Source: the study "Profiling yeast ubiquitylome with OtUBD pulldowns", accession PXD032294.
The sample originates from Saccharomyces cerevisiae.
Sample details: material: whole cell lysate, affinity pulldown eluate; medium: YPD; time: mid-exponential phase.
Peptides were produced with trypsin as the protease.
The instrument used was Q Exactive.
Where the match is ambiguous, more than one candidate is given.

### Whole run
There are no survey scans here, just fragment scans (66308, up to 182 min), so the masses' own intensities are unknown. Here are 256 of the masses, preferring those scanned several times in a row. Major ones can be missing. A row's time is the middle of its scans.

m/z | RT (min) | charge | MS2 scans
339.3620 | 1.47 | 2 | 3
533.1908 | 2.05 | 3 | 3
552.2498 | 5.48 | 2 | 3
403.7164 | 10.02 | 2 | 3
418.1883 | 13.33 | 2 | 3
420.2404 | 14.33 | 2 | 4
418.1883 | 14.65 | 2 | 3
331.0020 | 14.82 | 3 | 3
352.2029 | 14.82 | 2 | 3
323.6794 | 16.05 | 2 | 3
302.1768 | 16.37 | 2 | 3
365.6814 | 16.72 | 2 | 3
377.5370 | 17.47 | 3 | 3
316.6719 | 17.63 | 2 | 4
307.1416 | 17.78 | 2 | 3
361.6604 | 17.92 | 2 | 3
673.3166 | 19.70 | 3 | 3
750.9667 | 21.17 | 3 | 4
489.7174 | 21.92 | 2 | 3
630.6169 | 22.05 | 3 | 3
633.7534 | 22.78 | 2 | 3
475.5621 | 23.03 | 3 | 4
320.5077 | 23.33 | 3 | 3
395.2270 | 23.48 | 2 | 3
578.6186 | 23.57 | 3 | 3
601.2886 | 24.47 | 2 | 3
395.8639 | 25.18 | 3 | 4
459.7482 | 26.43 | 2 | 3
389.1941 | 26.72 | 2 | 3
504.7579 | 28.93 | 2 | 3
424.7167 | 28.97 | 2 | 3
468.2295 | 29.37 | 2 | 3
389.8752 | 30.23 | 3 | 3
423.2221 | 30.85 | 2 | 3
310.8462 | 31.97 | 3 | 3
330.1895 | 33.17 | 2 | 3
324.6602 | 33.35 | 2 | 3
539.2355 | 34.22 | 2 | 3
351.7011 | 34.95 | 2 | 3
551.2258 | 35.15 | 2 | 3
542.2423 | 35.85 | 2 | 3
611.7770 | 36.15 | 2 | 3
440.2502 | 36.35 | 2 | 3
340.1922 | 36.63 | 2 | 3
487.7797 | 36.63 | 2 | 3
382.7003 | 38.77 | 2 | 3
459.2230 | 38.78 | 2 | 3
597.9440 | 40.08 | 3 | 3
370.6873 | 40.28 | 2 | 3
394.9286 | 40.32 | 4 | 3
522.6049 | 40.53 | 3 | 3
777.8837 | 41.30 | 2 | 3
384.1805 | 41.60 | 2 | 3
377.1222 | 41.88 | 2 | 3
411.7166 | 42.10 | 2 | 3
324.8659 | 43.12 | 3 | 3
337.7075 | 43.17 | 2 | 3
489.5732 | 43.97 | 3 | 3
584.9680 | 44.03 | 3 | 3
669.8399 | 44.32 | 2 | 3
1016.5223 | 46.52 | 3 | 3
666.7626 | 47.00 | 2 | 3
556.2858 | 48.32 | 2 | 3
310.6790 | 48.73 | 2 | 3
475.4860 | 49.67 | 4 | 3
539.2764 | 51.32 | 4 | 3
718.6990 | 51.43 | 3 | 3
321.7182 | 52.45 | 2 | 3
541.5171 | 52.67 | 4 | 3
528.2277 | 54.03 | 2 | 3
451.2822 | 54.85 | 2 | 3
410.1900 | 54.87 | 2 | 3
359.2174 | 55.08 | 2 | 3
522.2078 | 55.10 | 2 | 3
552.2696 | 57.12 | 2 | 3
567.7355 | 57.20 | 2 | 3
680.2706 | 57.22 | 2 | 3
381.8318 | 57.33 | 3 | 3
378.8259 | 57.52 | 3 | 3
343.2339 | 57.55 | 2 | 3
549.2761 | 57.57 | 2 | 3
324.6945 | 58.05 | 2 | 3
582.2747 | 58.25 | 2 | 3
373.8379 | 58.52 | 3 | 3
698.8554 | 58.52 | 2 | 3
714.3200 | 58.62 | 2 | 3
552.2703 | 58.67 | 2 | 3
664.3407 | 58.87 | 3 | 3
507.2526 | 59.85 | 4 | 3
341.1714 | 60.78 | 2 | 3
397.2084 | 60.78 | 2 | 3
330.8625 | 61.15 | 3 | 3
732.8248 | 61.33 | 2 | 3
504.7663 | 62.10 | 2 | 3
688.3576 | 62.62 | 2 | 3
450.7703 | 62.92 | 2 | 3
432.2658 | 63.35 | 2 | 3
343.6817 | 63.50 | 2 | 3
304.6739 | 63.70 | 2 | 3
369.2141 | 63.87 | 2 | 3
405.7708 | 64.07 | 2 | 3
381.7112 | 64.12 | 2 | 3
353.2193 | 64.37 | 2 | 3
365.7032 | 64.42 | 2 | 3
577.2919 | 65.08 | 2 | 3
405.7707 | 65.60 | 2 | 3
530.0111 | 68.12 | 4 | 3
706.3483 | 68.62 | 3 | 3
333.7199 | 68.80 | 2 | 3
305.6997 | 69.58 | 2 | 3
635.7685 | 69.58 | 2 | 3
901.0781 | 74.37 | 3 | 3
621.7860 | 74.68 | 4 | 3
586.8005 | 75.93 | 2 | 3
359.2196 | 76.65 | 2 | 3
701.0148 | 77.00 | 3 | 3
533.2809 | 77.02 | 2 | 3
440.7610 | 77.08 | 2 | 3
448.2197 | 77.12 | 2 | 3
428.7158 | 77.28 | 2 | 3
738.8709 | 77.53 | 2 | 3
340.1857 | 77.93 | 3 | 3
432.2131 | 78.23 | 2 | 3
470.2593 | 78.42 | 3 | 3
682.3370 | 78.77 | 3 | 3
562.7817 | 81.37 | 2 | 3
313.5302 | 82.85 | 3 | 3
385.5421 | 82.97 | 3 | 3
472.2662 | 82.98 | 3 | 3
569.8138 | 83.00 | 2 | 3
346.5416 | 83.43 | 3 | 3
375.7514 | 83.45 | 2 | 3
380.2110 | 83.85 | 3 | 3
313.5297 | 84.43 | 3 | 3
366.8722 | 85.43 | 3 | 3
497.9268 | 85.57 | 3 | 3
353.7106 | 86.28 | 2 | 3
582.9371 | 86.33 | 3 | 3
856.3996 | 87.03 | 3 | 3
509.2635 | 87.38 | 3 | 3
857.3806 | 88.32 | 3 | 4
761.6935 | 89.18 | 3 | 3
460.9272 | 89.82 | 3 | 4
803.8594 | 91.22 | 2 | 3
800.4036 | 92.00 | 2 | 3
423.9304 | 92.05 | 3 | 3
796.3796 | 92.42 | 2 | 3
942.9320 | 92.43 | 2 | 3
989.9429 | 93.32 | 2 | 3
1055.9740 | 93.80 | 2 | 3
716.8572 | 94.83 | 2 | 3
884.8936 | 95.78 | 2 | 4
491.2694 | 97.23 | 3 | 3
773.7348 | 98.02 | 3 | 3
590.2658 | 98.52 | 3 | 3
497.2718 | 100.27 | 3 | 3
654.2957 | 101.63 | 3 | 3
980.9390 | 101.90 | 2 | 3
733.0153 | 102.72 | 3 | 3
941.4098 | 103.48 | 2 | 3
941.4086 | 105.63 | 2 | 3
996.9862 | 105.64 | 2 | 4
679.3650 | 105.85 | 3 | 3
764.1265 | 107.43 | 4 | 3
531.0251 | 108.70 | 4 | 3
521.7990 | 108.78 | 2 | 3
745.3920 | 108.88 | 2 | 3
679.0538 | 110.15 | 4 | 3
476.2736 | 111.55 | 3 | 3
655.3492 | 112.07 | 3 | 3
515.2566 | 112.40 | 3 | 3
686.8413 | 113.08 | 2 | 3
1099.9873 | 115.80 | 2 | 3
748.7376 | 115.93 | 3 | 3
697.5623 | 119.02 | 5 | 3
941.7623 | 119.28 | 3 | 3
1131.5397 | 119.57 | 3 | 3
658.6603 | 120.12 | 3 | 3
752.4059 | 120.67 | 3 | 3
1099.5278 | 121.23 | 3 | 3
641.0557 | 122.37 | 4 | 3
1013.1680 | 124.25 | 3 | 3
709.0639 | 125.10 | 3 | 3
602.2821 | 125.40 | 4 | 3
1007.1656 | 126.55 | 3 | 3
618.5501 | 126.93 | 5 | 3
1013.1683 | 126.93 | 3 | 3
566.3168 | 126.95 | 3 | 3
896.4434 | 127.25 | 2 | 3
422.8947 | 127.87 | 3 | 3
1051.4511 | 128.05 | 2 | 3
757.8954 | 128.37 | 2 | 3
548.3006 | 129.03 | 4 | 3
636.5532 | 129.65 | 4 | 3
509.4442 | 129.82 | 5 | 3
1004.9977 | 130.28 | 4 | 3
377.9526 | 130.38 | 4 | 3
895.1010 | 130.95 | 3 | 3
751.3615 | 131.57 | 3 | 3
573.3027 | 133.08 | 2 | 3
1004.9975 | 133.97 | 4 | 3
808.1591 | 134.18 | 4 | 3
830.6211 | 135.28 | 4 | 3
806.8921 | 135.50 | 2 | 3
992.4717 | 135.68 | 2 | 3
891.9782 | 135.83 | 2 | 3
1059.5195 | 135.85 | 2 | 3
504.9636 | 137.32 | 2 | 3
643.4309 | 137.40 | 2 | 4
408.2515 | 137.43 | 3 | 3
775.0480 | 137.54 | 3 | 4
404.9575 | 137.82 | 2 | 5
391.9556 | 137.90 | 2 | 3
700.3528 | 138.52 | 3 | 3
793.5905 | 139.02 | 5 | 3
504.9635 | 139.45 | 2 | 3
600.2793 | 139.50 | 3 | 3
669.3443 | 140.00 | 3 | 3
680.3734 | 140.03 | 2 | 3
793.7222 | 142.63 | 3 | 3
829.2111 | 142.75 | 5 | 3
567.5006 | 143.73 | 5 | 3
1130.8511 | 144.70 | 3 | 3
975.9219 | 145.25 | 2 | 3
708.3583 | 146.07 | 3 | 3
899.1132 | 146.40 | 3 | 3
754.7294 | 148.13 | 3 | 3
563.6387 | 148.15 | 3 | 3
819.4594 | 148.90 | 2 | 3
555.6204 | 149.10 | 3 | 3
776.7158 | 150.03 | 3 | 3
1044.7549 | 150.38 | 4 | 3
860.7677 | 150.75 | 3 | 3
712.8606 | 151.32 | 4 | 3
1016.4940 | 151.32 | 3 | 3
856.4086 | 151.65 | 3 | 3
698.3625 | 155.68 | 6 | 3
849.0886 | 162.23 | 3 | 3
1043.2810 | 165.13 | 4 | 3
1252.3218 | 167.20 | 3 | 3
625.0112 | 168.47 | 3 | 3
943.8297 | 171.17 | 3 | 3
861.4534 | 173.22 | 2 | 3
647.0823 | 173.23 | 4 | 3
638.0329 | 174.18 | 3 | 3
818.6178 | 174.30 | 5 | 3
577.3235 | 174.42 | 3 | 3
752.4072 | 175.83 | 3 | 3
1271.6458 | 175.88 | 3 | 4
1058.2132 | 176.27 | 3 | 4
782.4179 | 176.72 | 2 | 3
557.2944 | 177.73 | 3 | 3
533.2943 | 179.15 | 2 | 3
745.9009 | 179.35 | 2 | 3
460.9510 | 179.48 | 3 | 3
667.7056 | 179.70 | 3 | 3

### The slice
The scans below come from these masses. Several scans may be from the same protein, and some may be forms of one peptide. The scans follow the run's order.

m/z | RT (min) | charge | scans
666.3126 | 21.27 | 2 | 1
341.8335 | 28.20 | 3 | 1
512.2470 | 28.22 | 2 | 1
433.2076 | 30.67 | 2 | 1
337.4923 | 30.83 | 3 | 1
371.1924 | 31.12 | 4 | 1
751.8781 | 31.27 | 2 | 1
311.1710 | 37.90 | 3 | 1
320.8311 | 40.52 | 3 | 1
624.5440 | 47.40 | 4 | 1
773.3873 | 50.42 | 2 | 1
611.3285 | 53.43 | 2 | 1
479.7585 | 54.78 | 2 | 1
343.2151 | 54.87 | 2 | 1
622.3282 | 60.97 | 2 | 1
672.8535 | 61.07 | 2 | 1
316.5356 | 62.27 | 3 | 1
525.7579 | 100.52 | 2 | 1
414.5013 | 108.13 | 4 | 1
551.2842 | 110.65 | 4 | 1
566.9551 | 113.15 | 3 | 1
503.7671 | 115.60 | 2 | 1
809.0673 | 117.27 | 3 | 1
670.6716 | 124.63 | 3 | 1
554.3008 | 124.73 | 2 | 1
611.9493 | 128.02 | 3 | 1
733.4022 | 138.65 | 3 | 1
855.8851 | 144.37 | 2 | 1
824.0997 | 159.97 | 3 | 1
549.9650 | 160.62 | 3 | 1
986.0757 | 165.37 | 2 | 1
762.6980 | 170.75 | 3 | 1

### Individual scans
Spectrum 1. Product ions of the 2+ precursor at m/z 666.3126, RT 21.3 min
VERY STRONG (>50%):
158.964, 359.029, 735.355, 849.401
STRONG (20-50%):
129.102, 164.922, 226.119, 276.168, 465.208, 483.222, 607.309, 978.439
Peaks accounted for:
276.168 → y2+
465.208 → b4-H2O+
483.222 → b4+
607.309 → y5+
735.355 → y6+
849.401 → y7+
978.439 → y8+
Proposed sequence: [Gln->pyro-Glu]-QNKENQETTTR
Certainty: confident, 99%
Source protein: S-adenosyl-L-methionine-dependent tRNA 4-demethylwyosine synthase (TYW1, Q08960)

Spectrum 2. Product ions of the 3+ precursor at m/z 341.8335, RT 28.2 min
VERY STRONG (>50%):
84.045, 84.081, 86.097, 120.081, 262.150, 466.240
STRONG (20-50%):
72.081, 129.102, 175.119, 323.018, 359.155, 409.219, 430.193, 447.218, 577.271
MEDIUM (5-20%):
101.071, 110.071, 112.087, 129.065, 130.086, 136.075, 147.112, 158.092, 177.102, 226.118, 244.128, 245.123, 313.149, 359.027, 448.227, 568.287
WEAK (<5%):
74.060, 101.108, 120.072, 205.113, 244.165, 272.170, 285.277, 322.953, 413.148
Peaks accounted for:
84.045 → imm Q-NH3
84.081 → imm K-NH3
101.071 → imm Q
101.108 → a1+
112.087 → imm R-NH3
120.081 → imm F
158.092 → y1-NH3+
175.119 → y1+
205.113 → y3++
226.118 → b2-H2O+
244.128 → b2+
245.123 → y2-NH3+
262.150 → y2+
359.155 → b3+
409.219 → y3+
430.193 → b4+
448.227 → y4-H2O+
466.240 → y4+
577.271 → y5-NH3+
Proposed sequence: KDDAQGFSR
Certainty: confident, 99%
Source protein: DNA replication licensing factor MCM6 (MCM6, P53091)

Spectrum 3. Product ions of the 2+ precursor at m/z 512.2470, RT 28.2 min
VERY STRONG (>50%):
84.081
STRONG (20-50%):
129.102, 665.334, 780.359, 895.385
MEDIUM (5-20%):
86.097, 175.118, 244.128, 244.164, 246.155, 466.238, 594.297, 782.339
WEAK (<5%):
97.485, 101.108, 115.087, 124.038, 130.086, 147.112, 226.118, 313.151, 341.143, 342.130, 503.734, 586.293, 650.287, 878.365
Same neutral mass as scan 2, at another charge and at about the same time. The peaks in common include that scan's b2+, y1+ and y4+.
Peaks accounted for:
84.081 → imm K-NH3
101.108 → a1+
175.118 → y1+
226.118 → b2-H2O+
244.128 → b2+
341.143 → b3-H2O+
342.130 → b3-NH3+
466.238 → y4+
503.734 → parent-NH3++
594.297 → y5+
665.334 → y6+
780.359 → y7+
878.365 → y8-NH3+
895.385 → y8+
Proposed sequence: KDDAQGFSR
Certainty: confident, 99%
Source protein: DNA replication licensing factor MCM6 (MCM6, P53091)

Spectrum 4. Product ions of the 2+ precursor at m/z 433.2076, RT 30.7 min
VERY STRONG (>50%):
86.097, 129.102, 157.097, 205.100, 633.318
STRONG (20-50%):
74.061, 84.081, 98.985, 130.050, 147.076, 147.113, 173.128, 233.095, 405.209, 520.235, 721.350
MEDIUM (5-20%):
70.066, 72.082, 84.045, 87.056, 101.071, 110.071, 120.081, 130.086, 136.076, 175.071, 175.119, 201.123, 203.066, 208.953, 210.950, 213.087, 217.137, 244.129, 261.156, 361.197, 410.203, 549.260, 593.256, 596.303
Peaks accounted for:
74.061 → a1+
84.081 → imm K-NH3
86.097 → imm L/I
87.056 → imm N
129.102 → y1-H2O+
130.086 → y1-NH3+
147.113 → y1+
205.100 → a2+
233.095 → b2+
244.129 → y2-NH3+
261.156 → y2+
405.209 → y4+
520.235 → y5+
633.318 → y6+
Proposed sequence: TMIDSGNK
Certainty: confident, 99%
Source protein: Protein BCP1 (BCP1, Q06338)

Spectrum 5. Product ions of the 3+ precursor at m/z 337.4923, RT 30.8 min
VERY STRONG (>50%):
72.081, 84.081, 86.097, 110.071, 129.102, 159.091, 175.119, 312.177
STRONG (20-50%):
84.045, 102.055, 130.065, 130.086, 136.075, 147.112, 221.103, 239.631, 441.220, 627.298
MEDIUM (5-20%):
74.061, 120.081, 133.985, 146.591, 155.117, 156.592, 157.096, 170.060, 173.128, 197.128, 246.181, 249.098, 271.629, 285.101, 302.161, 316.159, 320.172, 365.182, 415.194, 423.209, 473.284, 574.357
Peaks accounted for:
72.081 → imm V
84.045 → imm E-H2O
102.055 → imm E
110.071 → imm H
156.592 → y2++
159.091 → imm W
175.119 → y1+
221.103 → b2-CH4SO+
285.101 → b2+
312.177 → y2+
316.159 → parent-CH4SO+++
320.172 → b3-CH4SO+
415.194 → int. VWE
423.209 → y3-H2O+
441.220 → y3+
627.298 → y4+
Proposed sequence: HM[Oxidation]VWEHR
Certainty: confident, 99%
Source protein: Probable alpha-1,6-mannosyltransferase MNN10 (MNN10, P50108)

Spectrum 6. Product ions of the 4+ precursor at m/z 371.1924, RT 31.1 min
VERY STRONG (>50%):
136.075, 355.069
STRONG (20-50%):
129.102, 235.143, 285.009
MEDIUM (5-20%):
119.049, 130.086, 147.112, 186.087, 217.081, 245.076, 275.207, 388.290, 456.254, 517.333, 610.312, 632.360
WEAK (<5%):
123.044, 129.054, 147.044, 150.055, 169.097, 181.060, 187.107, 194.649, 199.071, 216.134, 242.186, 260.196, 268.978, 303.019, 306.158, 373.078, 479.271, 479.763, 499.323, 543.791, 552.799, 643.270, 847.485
Peaks accounted for:
129.102 → y1-H2O+
130.086 → y1-NH3+
136.075 → imm Y
147.112 → y1+
194.649 → y3++
216.134 → int. SK
217.081 → int. DE-CO
235.143 → a2+
242.186 → int. LK
245.076 → int. DE
275.207 → y2+
388.290 → y3+
479.271 → y8-H2O++
479.763 → y8-NH3++
499.323 → y4-H2O+
517.333 → y4+
543.791 → y9-H2O++
552.799 → y9++
610.312 → y10++
632.360 → y5+
847.485 → y7+
Proposed sequence: YVDEQSKN[Deamidated]ELKK
Certainty: confident, 99%
Source protein: Small ribosomal subunit protein uS9A (RPS16A, P0CX51)

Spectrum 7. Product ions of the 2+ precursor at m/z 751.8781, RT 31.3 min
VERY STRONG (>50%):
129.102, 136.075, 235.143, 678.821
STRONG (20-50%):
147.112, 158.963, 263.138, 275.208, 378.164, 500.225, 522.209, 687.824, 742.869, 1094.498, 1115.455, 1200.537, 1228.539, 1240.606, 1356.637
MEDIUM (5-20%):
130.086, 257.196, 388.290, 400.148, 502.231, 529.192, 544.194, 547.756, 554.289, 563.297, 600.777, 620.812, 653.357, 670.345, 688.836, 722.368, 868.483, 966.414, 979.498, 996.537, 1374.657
Relative to scan 6, this peptide measures about 21.00 Da heavier. Shared peaks include scan 6's y1+, y2+ and y3+. Shifted by that mass, divided by the ion's charge: scan 6's y5+ to 653.357, y7+ to 868.483, y9++ to 563.297, y10++ to 620.812.
Peaks accounted for:
129.102 → y1-H2O+
130.086 → y1-NH3+
136.075 → imm Y
147.112 → y1+
235.143 → a2+
257.196 → y2-H2O+
263.138 → b2+
275.208 → y2+
378.164 → b3+
388.290 → y3+
554.289 → y9-H2O++
563.297 → y9++
620.812 → y10++
653.357 → y5+
670.345 → y11++
678.821 → b11++
742.869 → parent-H2O++
868.483 → y7+
996.537 → y8+
1115.455 → b9+
1228.539 → b10+
1240.606 → y10+
1356.637 → b11+
Proposed sequence: YVDEQSKNELKK plus a sodium ion in place of a proton (+21.982 Da), site not determined
Certainty: fairly confident, 90%
Source protein: Small ribosomal subunit protein uS9A (RPS16A, P0CX51)

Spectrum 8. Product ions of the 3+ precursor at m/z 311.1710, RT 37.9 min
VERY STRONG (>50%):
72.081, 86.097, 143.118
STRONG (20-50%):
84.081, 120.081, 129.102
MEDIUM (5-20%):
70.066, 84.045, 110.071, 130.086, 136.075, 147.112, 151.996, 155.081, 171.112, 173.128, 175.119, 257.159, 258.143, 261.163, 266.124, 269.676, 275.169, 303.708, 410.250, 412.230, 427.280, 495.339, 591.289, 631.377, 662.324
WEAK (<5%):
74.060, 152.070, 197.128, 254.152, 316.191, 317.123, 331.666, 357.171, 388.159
Peaks accounted for:
72.081 → imm V
74.060 → y1++
84.045 → imm Q-NH3
84.081 → imm K-NH3
86.097 → imm L/I
110.071 → imm H
129.102 → y1-H2O+
130.086 → y1-NH3+
136.075 → imm Y
143.118 → a2+
147.112 → y1+
171.112 → b2+
257.159 → y2-H2O+
258.143 → y2-NH3+
275.169 → y2+
317.123 → int. YH[Oxidation]
331.666 → y5++
388.159 → int. AYH[Oxidation]
591.289 → y4+
662.324 → y5+
Proposed sequence: GLVAYH[Oxidation]QK
Certainty: doubtful, 25%
Source protein: Small ribosomal subunit protein uS9A (RPS16A, P0CX51), if the peptide is right

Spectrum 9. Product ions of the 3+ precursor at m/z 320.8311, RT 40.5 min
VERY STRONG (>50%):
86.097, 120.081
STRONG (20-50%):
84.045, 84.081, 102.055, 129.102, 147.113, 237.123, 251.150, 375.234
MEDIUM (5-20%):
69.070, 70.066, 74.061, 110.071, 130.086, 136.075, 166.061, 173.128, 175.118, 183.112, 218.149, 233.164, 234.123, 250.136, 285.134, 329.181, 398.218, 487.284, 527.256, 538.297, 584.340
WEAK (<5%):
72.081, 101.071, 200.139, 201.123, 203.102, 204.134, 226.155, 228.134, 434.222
Peaks accounted for:
74.061 → y1++
84.045 → imm E-H2O
84.081 → imm K-NH3
86.097 → imm L/I
102.055 → imm E
110.071 → imm H
120.081 → imm F
129.102 → y1-H2O+
130.086 → y1-NH3+
147.113 → y1+
200.139 → y2-H2O+
201.123 → y2-NH3+
218.149 → y2+
251.150 → b2+
285.134 → int. HF
329.181 → y3-H2O+
398.218 → b3+
434.222 → y4+
527.256 → b4+
Proposed sequence: IHFESEAK
Certainty: confident, 99%
Source protein: Protein BCP1 (BCP1, Q06338)

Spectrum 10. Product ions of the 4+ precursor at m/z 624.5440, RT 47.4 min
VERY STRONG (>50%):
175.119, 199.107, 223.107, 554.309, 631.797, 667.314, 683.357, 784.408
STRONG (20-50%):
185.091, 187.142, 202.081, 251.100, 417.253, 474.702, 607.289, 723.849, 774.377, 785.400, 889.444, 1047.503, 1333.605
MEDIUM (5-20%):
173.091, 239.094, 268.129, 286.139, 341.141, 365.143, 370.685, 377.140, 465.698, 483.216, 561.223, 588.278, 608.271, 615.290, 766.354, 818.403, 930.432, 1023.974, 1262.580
Peaks accounted for:
175.119 → y1+
185.091 → int. PS
199.107 → b2+
202.081 → int. SGG
223.107 → int. SY-CO
251.100 → int. SY
268.129 → b3-H2O+
286.139 → b3+
417.253 → y3+
465.698 → b9-H2O++
474.702 → b9++
554.309 → y4+
588.278 → y10++
608.271 → b12-H2O++
631.797 → y11++
667.314 → y12++
683.357 → y5+
723.849 → y13++
766.354 → y21+++
774.377 → y14++
784.408 → y6+
930.432 → y7-NH3+
1023.974 → y19++
1262.580 → y11+
1333.605 → y12+
Proposed sequence: TPSYSTSSHTIASGGNYTEHNKR
Certainty: confident, 99%
Source protein: Vacuolar zinc transporter COT1 (COT1, P32798)

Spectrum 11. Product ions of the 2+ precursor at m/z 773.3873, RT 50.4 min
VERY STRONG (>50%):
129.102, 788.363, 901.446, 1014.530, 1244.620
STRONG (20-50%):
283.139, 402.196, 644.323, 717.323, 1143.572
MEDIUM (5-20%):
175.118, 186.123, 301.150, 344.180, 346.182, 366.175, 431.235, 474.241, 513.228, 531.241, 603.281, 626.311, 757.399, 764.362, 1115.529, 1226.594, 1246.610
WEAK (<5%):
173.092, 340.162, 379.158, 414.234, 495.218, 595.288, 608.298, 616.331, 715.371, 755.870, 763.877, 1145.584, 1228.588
Peaks accounted for: none
Proposed sequence: unassigned

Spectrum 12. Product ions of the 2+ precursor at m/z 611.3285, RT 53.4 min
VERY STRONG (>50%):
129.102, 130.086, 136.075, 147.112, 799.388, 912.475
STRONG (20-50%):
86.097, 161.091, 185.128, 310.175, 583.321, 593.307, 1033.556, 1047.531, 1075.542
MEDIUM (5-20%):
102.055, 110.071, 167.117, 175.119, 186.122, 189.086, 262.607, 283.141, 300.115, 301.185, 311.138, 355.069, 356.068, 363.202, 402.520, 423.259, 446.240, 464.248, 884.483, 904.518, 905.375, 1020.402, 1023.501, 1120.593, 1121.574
Peaks accounted for:
86.097 → imm L/I
102.055 → imm E
129.102 → y1-H2O+
130.086 → y1-NH3+
136.075 → imm Y
147.112 → y1+
161.091 → a2+
189.086 → b2+
300.115 → b3-H2O+
310.175 → y2+
423.259 → y3+
799.388 → b7+
884.483 → a8+
904.518 → y7+
912.475 → b8+
1033.556 → y8+
1075.542 → b9+
1120.593 → y9+
Proposed sequence: TSEVRPELYK
Certainty: confident, 99%
Source protein: DNA replication licensing factor MCM6 (MCM6, P53091)

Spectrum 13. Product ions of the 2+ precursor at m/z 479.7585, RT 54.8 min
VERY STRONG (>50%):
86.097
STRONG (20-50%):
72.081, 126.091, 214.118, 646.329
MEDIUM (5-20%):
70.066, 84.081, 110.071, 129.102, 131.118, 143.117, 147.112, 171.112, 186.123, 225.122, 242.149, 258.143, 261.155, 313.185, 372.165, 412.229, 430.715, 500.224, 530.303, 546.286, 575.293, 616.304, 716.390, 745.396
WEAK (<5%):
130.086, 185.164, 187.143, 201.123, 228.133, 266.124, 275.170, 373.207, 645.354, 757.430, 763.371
Peaks accounted for:
72.081 → imm V
84.081 → imm K-NH3
86.097 → imm L/I
110.071 → imm H
129.102 → y1-H2O+
130.086 → y1-NH3+
143.117 → int. VA-CO
147.112 → y1+
171.112 → int. VA
186.123 → a2+
214.118 → b2+
258.143 → y2-NH3+
266.124 → int. HQ
275.170 → y2+
313.185 → b3+
372.165 → int. AYH
412.229 → y3+
500.224 → int. AYHQ
575.293 → y4+
646.329 → y5+
745.396 → y6+
Proposed sequence: [Carbamyl]-GLVAYHQK
Certainty: fairly confident, 85%
Source protein: Small ribosomal subunit protein uS9A (RPS16A, P0CX51)

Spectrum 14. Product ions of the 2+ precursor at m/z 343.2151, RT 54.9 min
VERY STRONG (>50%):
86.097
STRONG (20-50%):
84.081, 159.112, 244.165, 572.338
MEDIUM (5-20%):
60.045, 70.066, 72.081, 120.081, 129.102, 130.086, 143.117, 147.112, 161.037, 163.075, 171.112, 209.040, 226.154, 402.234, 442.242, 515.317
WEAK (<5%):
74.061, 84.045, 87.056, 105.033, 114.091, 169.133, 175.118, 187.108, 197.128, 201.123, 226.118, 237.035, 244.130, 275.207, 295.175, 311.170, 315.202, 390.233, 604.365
Peaks accounted for:
60.045 → imm S
70.066 → imm P
84.081 → imm K-NH3
86.097 → imm L/I
129.102 → y1-H2O+
130.086 → y1-NH3+
143.117 → a2+
147.112 → y1+
171.112 → b2+
201.123 → int. IS
226.154 → y2-H2O+
244.165 → y2+
315.202 → y3+
402.234 → y4+
515.317 → y5+
572.338 → y6+
Proposed sequence: LGISAPK
Certainty: confident, 99%
Source protein: ATPase family gene 2 protein (AFG2, P32794)

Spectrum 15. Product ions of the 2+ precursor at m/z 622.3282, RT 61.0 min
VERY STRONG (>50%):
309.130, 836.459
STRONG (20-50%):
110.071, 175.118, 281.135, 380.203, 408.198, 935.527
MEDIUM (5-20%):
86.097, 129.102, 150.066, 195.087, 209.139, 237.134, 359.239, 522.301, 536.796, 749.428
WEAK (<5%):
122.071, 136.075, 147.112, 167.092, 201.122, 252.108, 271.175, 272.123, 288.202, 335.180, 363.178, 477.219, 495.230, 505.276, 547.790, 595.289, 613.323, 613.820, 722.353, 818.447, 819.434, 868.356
Peaks accounted for:
86.097 → imm L/I
110.071 → imm H
136.075 → imm Y
167.092 → int. GH-CO
175.118 → y1+
195.087 → int. GH
209.139 → int. HV-CO
237.134 → int. HV
252.108 → int. GGH
271.175 → y2-NH3+
281.135 → a4+
288.202 → y2+
309.130 → b4+
359.239 → y3+
380.203 → a5+
408.198 → b5+
477.219 → b6-H2O+
495.230 → b6+
505.276 → y4-NH3+
522.301 → y4+
536.796 → y9++
613.323 → parent-H2O++
613.820 → parent-NH3++
722.353 → b8+
749.428 → y6+
818.447 → y7-H2O+
819.434 → y7-NH3+
836.459 → y7+
935.527 → y8+
Proposed sequence: GGGHVSQVYAIR
Certainty: confident, 99%
Source protein: Small ribosomal subunit protein uS9A (RPS16A, P0CX51)

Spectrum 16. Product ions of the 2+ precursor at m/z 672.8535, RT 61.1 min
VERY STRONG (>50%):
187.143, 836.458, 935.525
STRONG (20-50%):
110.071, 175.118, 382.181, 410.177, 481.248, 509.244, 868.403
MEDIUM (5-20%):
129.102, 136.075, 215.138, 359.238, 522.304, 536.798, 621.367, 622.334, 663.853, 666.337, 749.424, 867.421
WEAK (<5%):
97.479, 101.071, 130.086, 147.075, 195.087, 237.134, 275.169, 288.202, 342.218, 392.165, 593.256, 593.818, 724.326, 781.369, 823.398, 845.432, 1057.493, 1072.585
Compared with scan 15, the neutral mass is about 101.05 Da heavier. Shared peaks include scan 15's y1+, y2+, y3+, y4+, y6+, y7+, y8+ and y9++. Moved by the same mass: scan 15's b4+ to 410.177 (b5+ here), b5+ to 509.244 (b6+ here), b8+ to 823.398 (b9+ here).
Peaks accounted for:
101.071 → imm Q
110.071 → imm H
136.075 → imm Y
175.118 → y1+
195.087 → int. GH
237.134 → int. HV
288.202 → y2+
359.238 → y3+
382.181 → a5+
392.165 → b5-H2O+
410.177 → b5+
481.248 → a6+
509.244 → b6+
522.304 → y4+
536.798 → y9++
593.818 → y11++
621.367 → y5+
622.334 → y12++
663.853 → parent-H2O++
724.326 → b8+
749.424 → y6+
823.398 → b9+
836.458 → y7+
935.525 → y8+
1057.493 → b11+
1072.585 → y9+
Proposed sequence: TGGGHVSQVYAIR
Certainty: confident, 99%
Source protein: Small ribosomal subunit protein uS9A (RPS16A, P0CX51)

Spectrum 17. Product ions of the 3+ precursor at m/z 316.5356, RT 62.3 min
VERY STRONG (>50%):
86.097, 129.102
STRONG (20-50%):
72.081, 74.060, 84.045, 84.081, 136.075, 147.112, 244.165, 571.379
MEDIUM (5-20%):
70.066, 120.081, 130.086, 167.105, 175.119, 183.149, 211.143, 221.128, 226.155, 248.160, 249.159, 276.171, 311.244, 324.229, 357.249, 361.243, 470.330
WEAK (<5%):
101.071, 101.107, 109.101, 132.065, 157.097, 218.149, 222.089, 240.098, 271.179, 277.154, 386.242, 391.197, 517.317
Peaks accounted for:
70.066 → imm P
74.060 → y1++
84.081 → imm K-NH3
86.097 → imm L/I
101.107 → imm K
120.081 → imm F
129.102 → y1-H2O+
130.086 → y1-NH3+
147.112 → y1+
221.128 → a2+
248.160 → y2+
324.229 → int. PIL
361.243 → y3+
571.379 → y5+
Proposed sequence: TFKPILTK
Certainty: confident, 99%
Source protein: DNA replication licensing factor MCM6 (MCM6, P53091)

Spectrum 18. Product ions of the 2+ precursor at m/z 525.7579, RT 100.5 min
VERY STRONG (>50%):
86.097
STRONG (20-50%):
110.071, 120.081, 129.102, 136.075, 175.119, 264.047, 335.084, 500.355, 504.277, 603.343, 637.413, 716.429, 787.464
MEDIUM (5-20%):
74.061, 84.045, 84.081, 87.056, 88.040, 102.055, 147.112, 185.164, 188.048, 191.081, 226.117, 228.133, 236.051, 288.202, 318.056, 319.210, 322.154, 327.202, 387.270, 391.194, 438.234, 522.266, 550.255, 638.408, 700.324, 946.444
Peaks accounted for:
84.045 → imm E-H2O
86.097 → imm L/I
87.056 → a1+
102.055 → imm E
175.119 → y1+
236.051 → a2+
264.047 → b2+
318.056 → b3-NH3+
335.084 → b3+
391.194 → y3+
504.277 → y4+
603.343 → y5+
716.429 → y6+
787.464 → y7+
Proposed sequence: NC[Methylthio]ALVLSER
Certainty: confident, 99%
Source protein: Protein BCP1 (BCP1, Q06338)

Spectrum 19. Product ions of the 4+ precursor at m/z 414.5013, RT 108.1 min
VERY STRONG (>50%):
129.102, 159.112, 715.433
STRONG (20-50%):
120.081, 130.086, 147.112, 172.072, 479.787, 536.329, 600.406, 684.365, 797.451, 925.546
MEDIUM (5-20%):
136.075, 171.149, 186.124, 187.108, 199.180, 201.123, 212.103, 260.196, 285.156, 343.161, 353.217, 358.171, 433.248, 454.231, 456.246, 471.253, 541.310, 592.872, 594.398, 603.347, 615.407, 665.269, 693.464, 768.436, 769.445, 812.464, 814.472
Peaks accounted for:
129.102 → y1-H2O+
130.086 → y1-NH3+
147.112 → y1+
159.112 → a2+
187.108 → b2+
285.156 → int. GNL
358.171 → b4+
454.231 → b5-NH3+
471.253 → b5+
479.787 → y8++
536.329 → y9++
592.872 → y10++
Proposed sequence: SVGNLILGDRLELKK
Certainty: fairly confident, 90%
Source protein: ATPase family gene 2 protein (AFG2, P32794)
Likely also present: VKPVGIVVPNLGHLSK/4 at m/z 415.01, with y5+ 541.310, b6+ 594.398, b7+ 693.464, y7+ 768.436

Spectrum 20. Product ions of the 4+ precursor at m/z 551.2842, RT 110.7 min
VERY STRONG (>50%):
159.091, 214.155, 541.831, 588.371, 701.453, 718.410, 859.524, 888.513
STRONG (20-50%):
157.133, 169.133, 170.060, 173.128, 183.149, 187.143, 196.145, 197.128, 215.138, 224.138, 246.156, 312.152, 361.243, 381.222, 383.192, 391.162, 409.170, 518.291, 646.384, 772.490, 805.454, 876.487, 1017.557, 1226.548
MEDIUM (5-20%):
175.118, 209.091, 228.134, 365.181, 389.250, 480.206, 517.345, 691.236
Peaks accounted for:
159.091 → imm W
389.250 → y3+
518.291 → y4+
718.410 → y6+
888.513 → y8+
1017.557 → y9+
Proposed sequence: WKNEQEWAIEGISIENKK
Certainty: fairly confident, 90%
Source protein: Probable alpha-1,6-mannosyltransferase MNN10 (MNN10, P50108)
Likely also present: QLSALNITIK/2 at m/z 550.84, with y3+ 361.243, y5+ 588.371, y6+ 701.453, y7+ 772.490, y8+ 859.524

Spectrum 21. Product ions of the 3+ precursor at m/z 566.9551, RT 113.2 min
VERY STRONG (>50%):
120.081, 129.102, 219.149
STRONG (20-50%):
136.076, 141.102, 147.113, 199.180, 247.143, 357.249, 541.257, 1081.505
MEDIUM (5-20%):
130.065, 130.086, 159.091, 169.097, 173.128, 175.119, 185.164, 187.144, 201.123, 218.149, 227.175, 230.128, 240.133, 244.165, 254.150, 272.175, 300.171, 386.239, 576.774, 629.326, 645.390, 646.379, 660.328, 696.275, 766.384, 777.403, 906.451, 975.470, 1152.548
Peaks accounted for:
120.081 → imm F
129.102 → y1-H2O+
130.086 → y1-NH3+
141.102 → int. AP-CO
147.113 → y1+
159.091 → imm W
169.097 → int. AP
201.123 → y2-NH3+
218.149 → y2+
219.149 → a2+
240.133 → int. PAA
247.143 → b2+
272.175 → int. IW-CO
300.171 → int. IW
386.239 → y4+
541.257 → y10++
576.774 → y11++
629.326 → y6+
696.275 → int. PSMHNE
766.384 → y7+
1081.505 → y10+
1152.548 → y11+
Proposed sequence: FVIWAPSMHNEPAAK at M+1
Certainty: confident, 99%
Source protein: Arginyl-tRNA--protein transferase 1 (ATE1, P16639)

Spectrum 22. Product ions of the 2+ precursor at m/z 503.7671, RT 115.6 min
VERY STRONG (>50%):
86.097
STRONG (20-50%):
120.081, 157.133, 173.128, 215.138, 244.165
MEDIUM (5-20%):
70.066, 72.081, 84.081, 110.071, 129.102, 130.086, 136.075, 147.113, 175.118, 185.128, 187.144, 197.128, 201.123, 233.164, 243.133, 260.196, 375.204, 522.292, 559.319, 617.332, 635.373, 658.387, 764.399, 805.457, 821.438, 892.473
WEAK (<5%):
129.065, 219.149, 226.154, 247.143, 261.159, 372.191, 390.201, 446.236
Peaks accounted for:
70.066 → imm P
84.081 → imm K-NH3
86.097 → imm L/I
120.081 → imm F
129.102 → y1-H2O+
130.086 → y1-NH3+
147.113 → y1+
215.138 → a2+
226.154 → y2-H2O+
233.164 → int. IF-CO
243.133 → b2+
244.165 → y2+
261.159 → int. IF
372.191 → b3-H2O+
375.204 → y3+
390.201 → b3+
617.332 → y5+
764.399 → y6+
Proposed sequence: EIFLEMPK
Certainty: confident, 99%
Source protein: ATPase family gene 2 protein (AFG2, P32794)
Likely also present: LAGEIFDLK/2 at m/z 503.28, with b2+ 185.128, y2+ 260.196, y4+ 522.292, y5+ 635.373, y7+ 821.438, y8+ 892.473

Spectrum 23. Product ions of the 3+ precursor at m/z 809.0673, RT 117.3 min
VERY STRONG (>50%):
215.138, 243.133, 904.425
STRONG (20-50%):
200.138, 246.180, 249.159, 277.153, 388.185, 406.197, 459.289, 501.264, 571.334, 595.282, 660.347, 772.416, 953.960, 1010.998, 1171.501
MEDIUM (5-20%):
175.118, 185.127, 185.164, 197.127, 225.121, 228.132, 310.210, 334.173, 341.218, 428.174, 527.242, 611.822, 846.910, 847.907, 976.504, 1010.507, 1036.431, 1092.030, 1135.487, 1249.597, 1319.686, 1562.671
Peaks accounted for:
215.138 → a2+
225.121 → b2-H2O+
243.133 → b2+
246.180 → y2+
249.159 → int. LY-CO
277.153 → int. LY
388.185 → b3-H2O+
406.197 → b3+
428.174 → int. PTDN
459.289 → y4+
501.264 → b4-H2O+
527.242 → int. PTDNV
772.416 → y7+
846.910 → y16++
904.425 → y17++
953.960 → y18++
976.504 → y9+
1010.507 → y19++
1092.030 → y20++
Proposed sequence: ELYLVDSETGRGEGFPTDNVVK
Certainty: fairly confident, 90%
Source protein: Arginyl-tRNA--protein transferase 1 (ATE1, P16639)

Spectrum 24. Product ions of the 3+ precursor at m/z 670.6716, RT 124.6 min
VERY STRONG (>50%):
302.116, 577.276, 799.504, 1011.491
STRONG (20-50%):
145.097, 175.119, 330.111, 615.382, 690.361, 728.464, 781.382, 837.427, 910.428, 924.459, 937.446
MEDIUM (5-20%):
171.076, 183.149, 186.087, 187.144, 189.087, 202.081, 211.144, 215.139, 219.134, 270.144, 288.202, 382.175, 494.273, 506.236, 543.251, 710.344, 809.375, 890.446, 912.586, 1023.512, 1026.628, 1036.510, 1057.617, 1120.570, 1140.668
Peaks accounted for:
175.119 → y1+
494.273 → y4+
710.344 → y6+
781.382 → y7+
890.446 → b7+
910.428 → y8+
1023.512 → y9+
1120.570 → y10+
Proposed sequence: MKEM[Oxidation]IQLPLEASETFAR
Certainty: tentative, 55%
Not ruled out: M[Oxidation]KEMIQLPLEASETFAR (doubtful, 35%)
Too few site-determining ions to place the modification firmly.
Source protein: ATPase family gene 2 protein (AFG2, P32794)

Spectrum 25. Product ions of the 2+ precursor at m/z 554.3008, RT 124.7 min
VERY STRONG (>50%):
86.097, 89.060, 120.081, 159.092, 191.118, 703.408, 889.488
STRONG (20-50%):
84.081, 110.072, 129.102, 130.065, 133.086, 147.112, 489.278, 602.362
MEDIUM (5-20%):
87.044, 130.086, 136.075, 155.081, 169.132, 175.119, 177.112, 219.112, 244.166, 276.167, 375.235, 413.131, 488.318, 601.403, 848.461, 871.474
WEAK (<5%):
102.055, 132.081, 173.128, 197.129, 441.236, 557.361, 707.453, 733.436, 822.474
Peaks accounted for:
86.097 → imm L/I
120.081 → imm F
159.092 → imm W
175.119 → y1+
191.118 → a2+
219.112 → b2+
276.167 → y2+
375.235 → y3+
489.278 → y4+
602.362 → y5+
703.408 → y6+
871.474 → y7-H2O+
889.488 → y7+
Proposed sequence: AFWTLNVTR
Certainty: confident, 99%
Source protein: DNA replication licensing factor MCM6 (MCM6, P53091)

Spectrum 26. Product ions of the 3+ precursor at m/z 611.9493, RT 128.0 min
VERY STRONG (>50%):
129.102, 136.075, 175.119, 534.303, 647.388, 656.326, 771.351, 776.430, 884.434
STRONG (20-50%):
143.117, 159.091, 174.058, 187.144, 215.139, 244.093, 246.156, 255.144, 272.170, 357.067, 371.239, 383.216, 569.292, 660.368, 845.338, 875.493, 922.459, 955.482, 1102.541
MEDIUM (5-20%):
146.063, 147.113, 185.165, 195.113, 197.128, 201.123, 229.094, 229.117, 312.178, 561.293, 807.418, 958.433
Peaks accounted for:
159.091 → imm W
175.119 → y1+
229.094 → b3+
312.178 → y2+
383.216 → y3+
569.292 → y4+
656.326 → y5+
771.351 → y6+
884.434 → y7+
955.482 → y8+
1102.541 → y9+
Proposed sequence: GGNM[Oxidation]DQLFALDSWAHR
Certainty: confident, 99%
Source protein: Arginyl-tRNA--protein transferase 1 (ATE1, P16639)

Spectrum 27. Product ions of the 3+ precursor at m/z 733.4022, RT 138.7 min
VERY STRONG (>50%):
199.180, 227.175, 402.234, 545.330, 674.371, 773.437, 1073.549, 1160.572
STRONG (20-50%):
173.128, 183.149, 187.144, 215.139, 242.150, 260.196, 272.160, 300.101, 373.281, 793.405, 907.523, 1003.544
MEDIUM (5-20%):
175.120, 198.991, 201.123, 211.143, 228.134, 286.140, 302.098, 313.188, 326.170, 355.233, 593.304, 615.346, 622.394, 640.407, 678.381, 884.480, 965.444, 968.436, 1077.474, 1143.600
Peaks accounted for:
173.128 → int. LS-CO
187.144 → y3++
199.180 → a2+
201.123 → int. LS
215.139 → int. TL
227.175 → b2+
228.134 → int. QV
242.150 → int. LQ
260.196 → y2+
286.140 → int. TPS
302.098 → int. EGD
313.188 → int. LQA
355.233 → int. LLQ
373.281 → y3+
545.330 → y5+
622.394 → b6-H2O+
640.407 → b6+
674.371 → y6+
773.437 → y7+
884.480 → y8-NH3+
907.523 → b9-H2O+
1073.549 → y10+
1160.572 → y11+
Proposed sequence: ILLQATPSTLSGDQVEGDLLK
Certainty: fairly confident, 90%
Source protein: Vacuolar zinc transporter COT1 (COT1, P32798)

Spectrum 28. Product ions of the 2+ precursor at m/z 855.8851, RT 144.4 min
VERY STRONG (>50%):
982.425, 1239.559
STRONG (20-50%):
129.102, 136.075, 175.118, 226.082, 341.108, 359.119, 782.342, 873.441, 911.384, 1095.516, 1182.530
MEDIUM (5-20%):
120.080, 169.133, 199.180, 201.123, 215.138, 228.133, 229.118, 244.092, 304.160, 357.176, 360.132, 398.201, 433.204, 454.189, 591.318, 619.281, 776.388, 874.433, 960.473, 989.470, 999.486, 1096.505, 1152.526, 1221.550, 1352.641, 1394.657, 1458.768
Peaks accounted for:
136.075 → imm Y
175.118 → y1+
201.123 → int. SL
226.082 → b2-H2O+
229.118 → int. DL
244.092 → b2+
304.160 → y2+
341.108 → b3-H2O+
359.119 → b3+
433.204 → y3+
454.189 → b4-H2O+
619.281 → y4+
782.342 → y5+
911.384 → y6+
982.425 → y7+
1095.516 → y8+
1182.530 → y9+
1221.550 → y10-H2O+
1239.559 → y10+
1352.641 → y11+
Proposed sequence: ENDLGSLAEYWEER
Certainty: confident, 99%
Source protein: DNA replication licensing factor MCM6 (MCM6, P53091)

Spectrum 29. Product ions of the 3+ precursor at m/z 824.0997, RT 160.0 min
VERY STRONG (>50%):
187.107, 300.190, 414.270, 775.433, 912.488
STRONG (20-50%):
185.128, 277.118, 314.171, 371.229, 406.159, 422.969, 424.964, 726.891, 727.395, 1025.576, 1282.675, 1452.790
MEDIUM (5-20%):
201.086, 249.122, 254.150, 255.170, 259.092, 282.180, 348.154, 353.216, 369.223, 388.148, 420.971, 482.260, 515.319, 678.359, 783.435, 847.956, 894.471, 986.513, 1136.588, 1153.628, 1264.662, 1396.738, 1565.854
Peaks accounted for:
185.128 → int. LA
187.107 → b2+
201.086 → int. AE
249.122 → int. EF-CO
259.092 → int. EE
277.118 → int. EF
282.180 → b3-H2O+
300.190 → b3+
314.171 → int. LAE
348.154 → int. AEF
353.216 → b4-H2O+
371.229 → b4+
388.148 → int. EFE-H2O
406.159 → int. EFE
414.270 → y4+
482.260 → b5-H2O+
515.319 → y5+
726.891 → y13++
727.395 → y13++ M+1
775.433 → y7+
783.435 → y14++
847.956 → y15++
894.471 → y8-H2O+
912.488 → y8+
1025.576 → y9+
1153.628 → y10+
1264.662 → y11-H2O+
1282.675 → y11+
1452.790 → y13+
1565.854 → y14+
Proposed sequence: SVLAEFEELGIEQIHPYTPGLK
Certainty: confident, 99%
Source protein: 1,3-beta-glucan synthase component GSC2 (GSC2, P40989)

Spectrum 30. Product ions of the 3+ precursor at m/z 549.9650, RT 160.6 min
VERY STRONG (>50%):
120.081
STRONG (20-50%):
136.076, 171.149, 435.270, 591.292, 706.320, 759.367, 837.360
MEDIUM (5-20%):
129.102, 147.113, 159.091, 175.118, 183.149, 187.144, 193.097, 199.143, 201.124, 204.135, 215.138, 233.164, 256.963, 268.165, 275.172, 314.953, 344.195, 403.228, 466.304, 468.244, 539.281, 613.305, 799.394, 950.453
Peaks accounted for:
129.102 → y1-H2O+
147.113 → y1+
171.149 → a2+
199.143 → b2+
204.135 → y2+
275.172 → y3+
403.228 → y5+
466.304 → b5-H2O+
591.292 → y7+
706.320 → y8+
837.360 → y9+
950.453 → y10+
Proposed sequence: VVATLLTLMDGMGAAGK
Certainty: confident, 99%
Source protein: ATPase family gene 2 protein (AFG2, P32794)

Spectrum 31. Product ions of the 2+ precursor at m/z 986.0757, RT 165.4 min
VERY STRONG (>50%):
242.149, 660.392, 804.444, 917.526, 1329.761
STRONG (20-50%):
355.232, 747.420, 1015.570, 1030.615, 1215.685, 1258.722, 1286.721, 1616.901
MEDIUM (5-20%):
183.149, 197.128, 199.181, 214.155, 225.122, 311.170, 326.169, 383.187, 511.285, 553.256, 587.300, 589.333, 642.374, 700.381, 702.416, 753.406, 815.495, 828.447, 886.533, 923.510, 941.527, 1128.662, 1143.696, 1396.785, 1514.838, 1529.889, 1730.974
Peaks accounted for:
214.155 → a2+
225.122 → b2-NH3+
242.149 → b2+
355.232 → b3+
511.285 → b5-H2O+
642.374 → b6+
660.392 → y6+
747.420 → y7+
804.444 → y8+
828.447 → b8+
917.526 → y9+
923.510 → b9-H2O+
941.527 → b9+
1030.615 → y10+
1143.696 → y11+
1258.722 → y12+
1329.761 → y13+
1529.889 → y15+
1616.901 → y16+
Proposed sequence: IQLSSLADLILGSPTTTIK
Certainty: confident, 99%
Source protein: Protein BCP1 (BCP1, Q06338)

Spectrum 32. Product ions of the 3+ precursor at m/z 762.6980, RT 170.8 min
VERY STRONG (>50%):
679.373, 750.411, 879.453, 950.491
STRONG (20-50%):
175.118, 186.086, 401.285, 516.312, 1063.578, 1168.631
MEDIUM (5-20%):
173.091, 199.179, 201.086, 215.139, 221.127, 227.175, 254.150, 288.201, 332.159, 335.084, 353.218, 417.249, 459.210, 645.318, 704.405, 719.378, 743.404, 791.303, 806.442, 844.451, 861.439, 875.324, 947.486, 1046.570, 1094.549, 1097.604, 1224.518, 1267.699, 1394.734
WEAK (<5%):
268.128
Peaks accounted for:
173.091 → int. AE-CO
175.118 → y1+
186.086 → b2+
199.179 → int. LL-CO
201.086 → int. AE
215.139 → int. IT
227.175 → int. LL
288.201 → y2+
332.159 → int. PSF
335.084 → b3+
401.285 → y3+
459.210 → int. DEIT
516.312 → y4+
645.318 → int. PSFIAE
679.373 → y5+
750.411 → y6+
791.303 → b7+
861.439 → y7-H2O+
875.324 → b8-NH3+
879.453 → y7+
950.491 → y8+
1063.578 → y9+
1394.734 → y12+
Proposed sequence: ANC[Methylthio]VDEITPSFIAEAYDLLR
Certainty: confident, 99%
Source protein: DNA replication licensing factor MCM6 (MCM6, P53091)

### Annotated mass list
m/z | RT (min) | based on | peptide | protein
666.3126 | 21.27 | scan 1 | [Gln->pyro-Glu]-QNKENQETTTR | TYW1
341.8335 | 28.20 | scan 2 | KDDAQGFSR | MCM6
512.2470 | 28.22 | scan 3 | KDDAQGFSR | MCM6
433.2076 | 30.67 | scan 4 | TMIDSGNK | BCP1
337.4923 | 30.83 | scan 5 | HM[Oxidation]VWEHR | MNN10
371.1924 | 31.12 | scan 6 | YVDEQSKN[Deamidated]ELKK | RPS16A
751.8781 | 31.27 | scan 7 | YVDEQSKNELKK + a sodium ion in place of a proton (+21.982 Da) (site open) | RPS16A
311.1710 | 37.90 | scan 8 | GLVAYH[Oxidation]QK (only a guess) | RPS16A, if the peptide is right
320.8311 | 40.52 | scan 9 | IHFESEAK | BCP1
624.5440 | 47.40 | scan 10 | TPSYSTSSHTIASGGNYTEHNKR | COT1
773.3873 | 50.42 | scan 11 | unlabelled | -
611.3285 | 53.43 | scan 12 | TSEVRPELYK | MCM6
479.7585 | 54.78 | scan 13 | [Carbamyl]-GLVAYHQK | RPS16A
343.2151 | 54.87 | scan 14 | LGISAPK | AFG2
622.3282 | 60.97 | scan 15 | GGGHVSQVYAIR | RPS16A
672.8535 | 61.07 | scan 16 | TGGGHVSQVYAIR | RPS16A
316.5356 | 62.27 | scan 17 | TFKPILTK | MCM6
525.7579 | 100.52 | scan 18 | NC[Methylthio]ALVLSER | BCP1
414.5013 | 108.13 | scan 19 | SVGNLILGDRLELKK | AFG2
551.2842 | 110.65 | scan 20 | WKNEQEWAIEGISIENKK | MNN10
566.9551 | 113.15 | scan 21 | FVIWAPSMHNEPAAK at M+1 | ATE1
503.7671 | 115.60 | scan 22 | EIFLEMPK | AFG2
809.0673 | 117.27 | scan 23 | ELYLVDSETGRGEGFPTDNVVK | ATE1
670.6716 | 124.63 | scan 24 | MKEM[Oxidation]IQLPLEASETFAR (site uncertain) | AFG2
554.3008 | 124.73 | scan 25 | AFWTLNVTR | MCM6
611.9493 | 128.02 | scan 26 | GGNM[Oxidation]DQLFALDSWAHR | ATE1
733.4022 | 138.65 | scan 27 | ILLQATPSTLSGDQVEGDLLK | COT1
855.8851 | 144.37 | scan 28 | ENDLGSLAEYWEER | MCM6
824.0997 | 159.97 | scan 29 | SVLAEFEELGIEQIHPYTPGLK | GSC2
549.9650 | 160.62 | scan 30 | VVATLLTLMDGMGAAGK | AFG2
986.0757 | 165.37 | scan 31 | IQLSSLADLILGSPTTTIK | BCP1
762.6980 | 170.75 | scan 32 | ANC[Methylthio]VDEITPSFIAEAYDLLR | MCM6

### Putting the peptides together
- Scans 2, 3, 12, 17, 25, 28 and 32: 6 peptides of DNA replication licensing factor MCM6 (MCM6, P53091). These scans cover residues 297-306, 342-350, 760-767, 782-790, 813-832 and 945-958 of its 1017 residues.
- Scans 4, 9, 18 and 31: 4 peptides of Protein BCP1 (BCP1, Q06338). These scans cover residues 83-101, 143-159 and 247-254 of its 283 residues.
- Scans 5 and 20: 2 peptides of Probable alpha-1,6-mannosyltransferase MNN10 (MNN10, P50108). These scans cover residues 137-154 and 296-302 of its 393 residues.
- Scans 6, 7, 13, 15 and 16: 4 peptides of Small ribosomal subunit protein uS9A (RPS16A, P0CX51). These scans cover residues 70-82 and 88-107 of its 143 residues. Scan 8 may belong here too.
- Scans 10 and 27: 2 peptides of Vacuolar zinc transporter COT1 (COT1, P32798). These scans cover residues 213-235 and 302-322 of its 439 residues.
- Scans 14, 19, 22, 24 and 30: 5 peptides of ATPase family gene 2 protein (AFG2, P32794). These scans cover residues 104-118, 366-382, 505-512 and 528-551 of its 780 residues.
- Scans 21, 23 and 26: 3 peptides of Arginyl-tRNA--protein transferase 1 (ATE1, P16639). These scans cover residues 5-19, 28-43 and 347-368 of its 503 residues.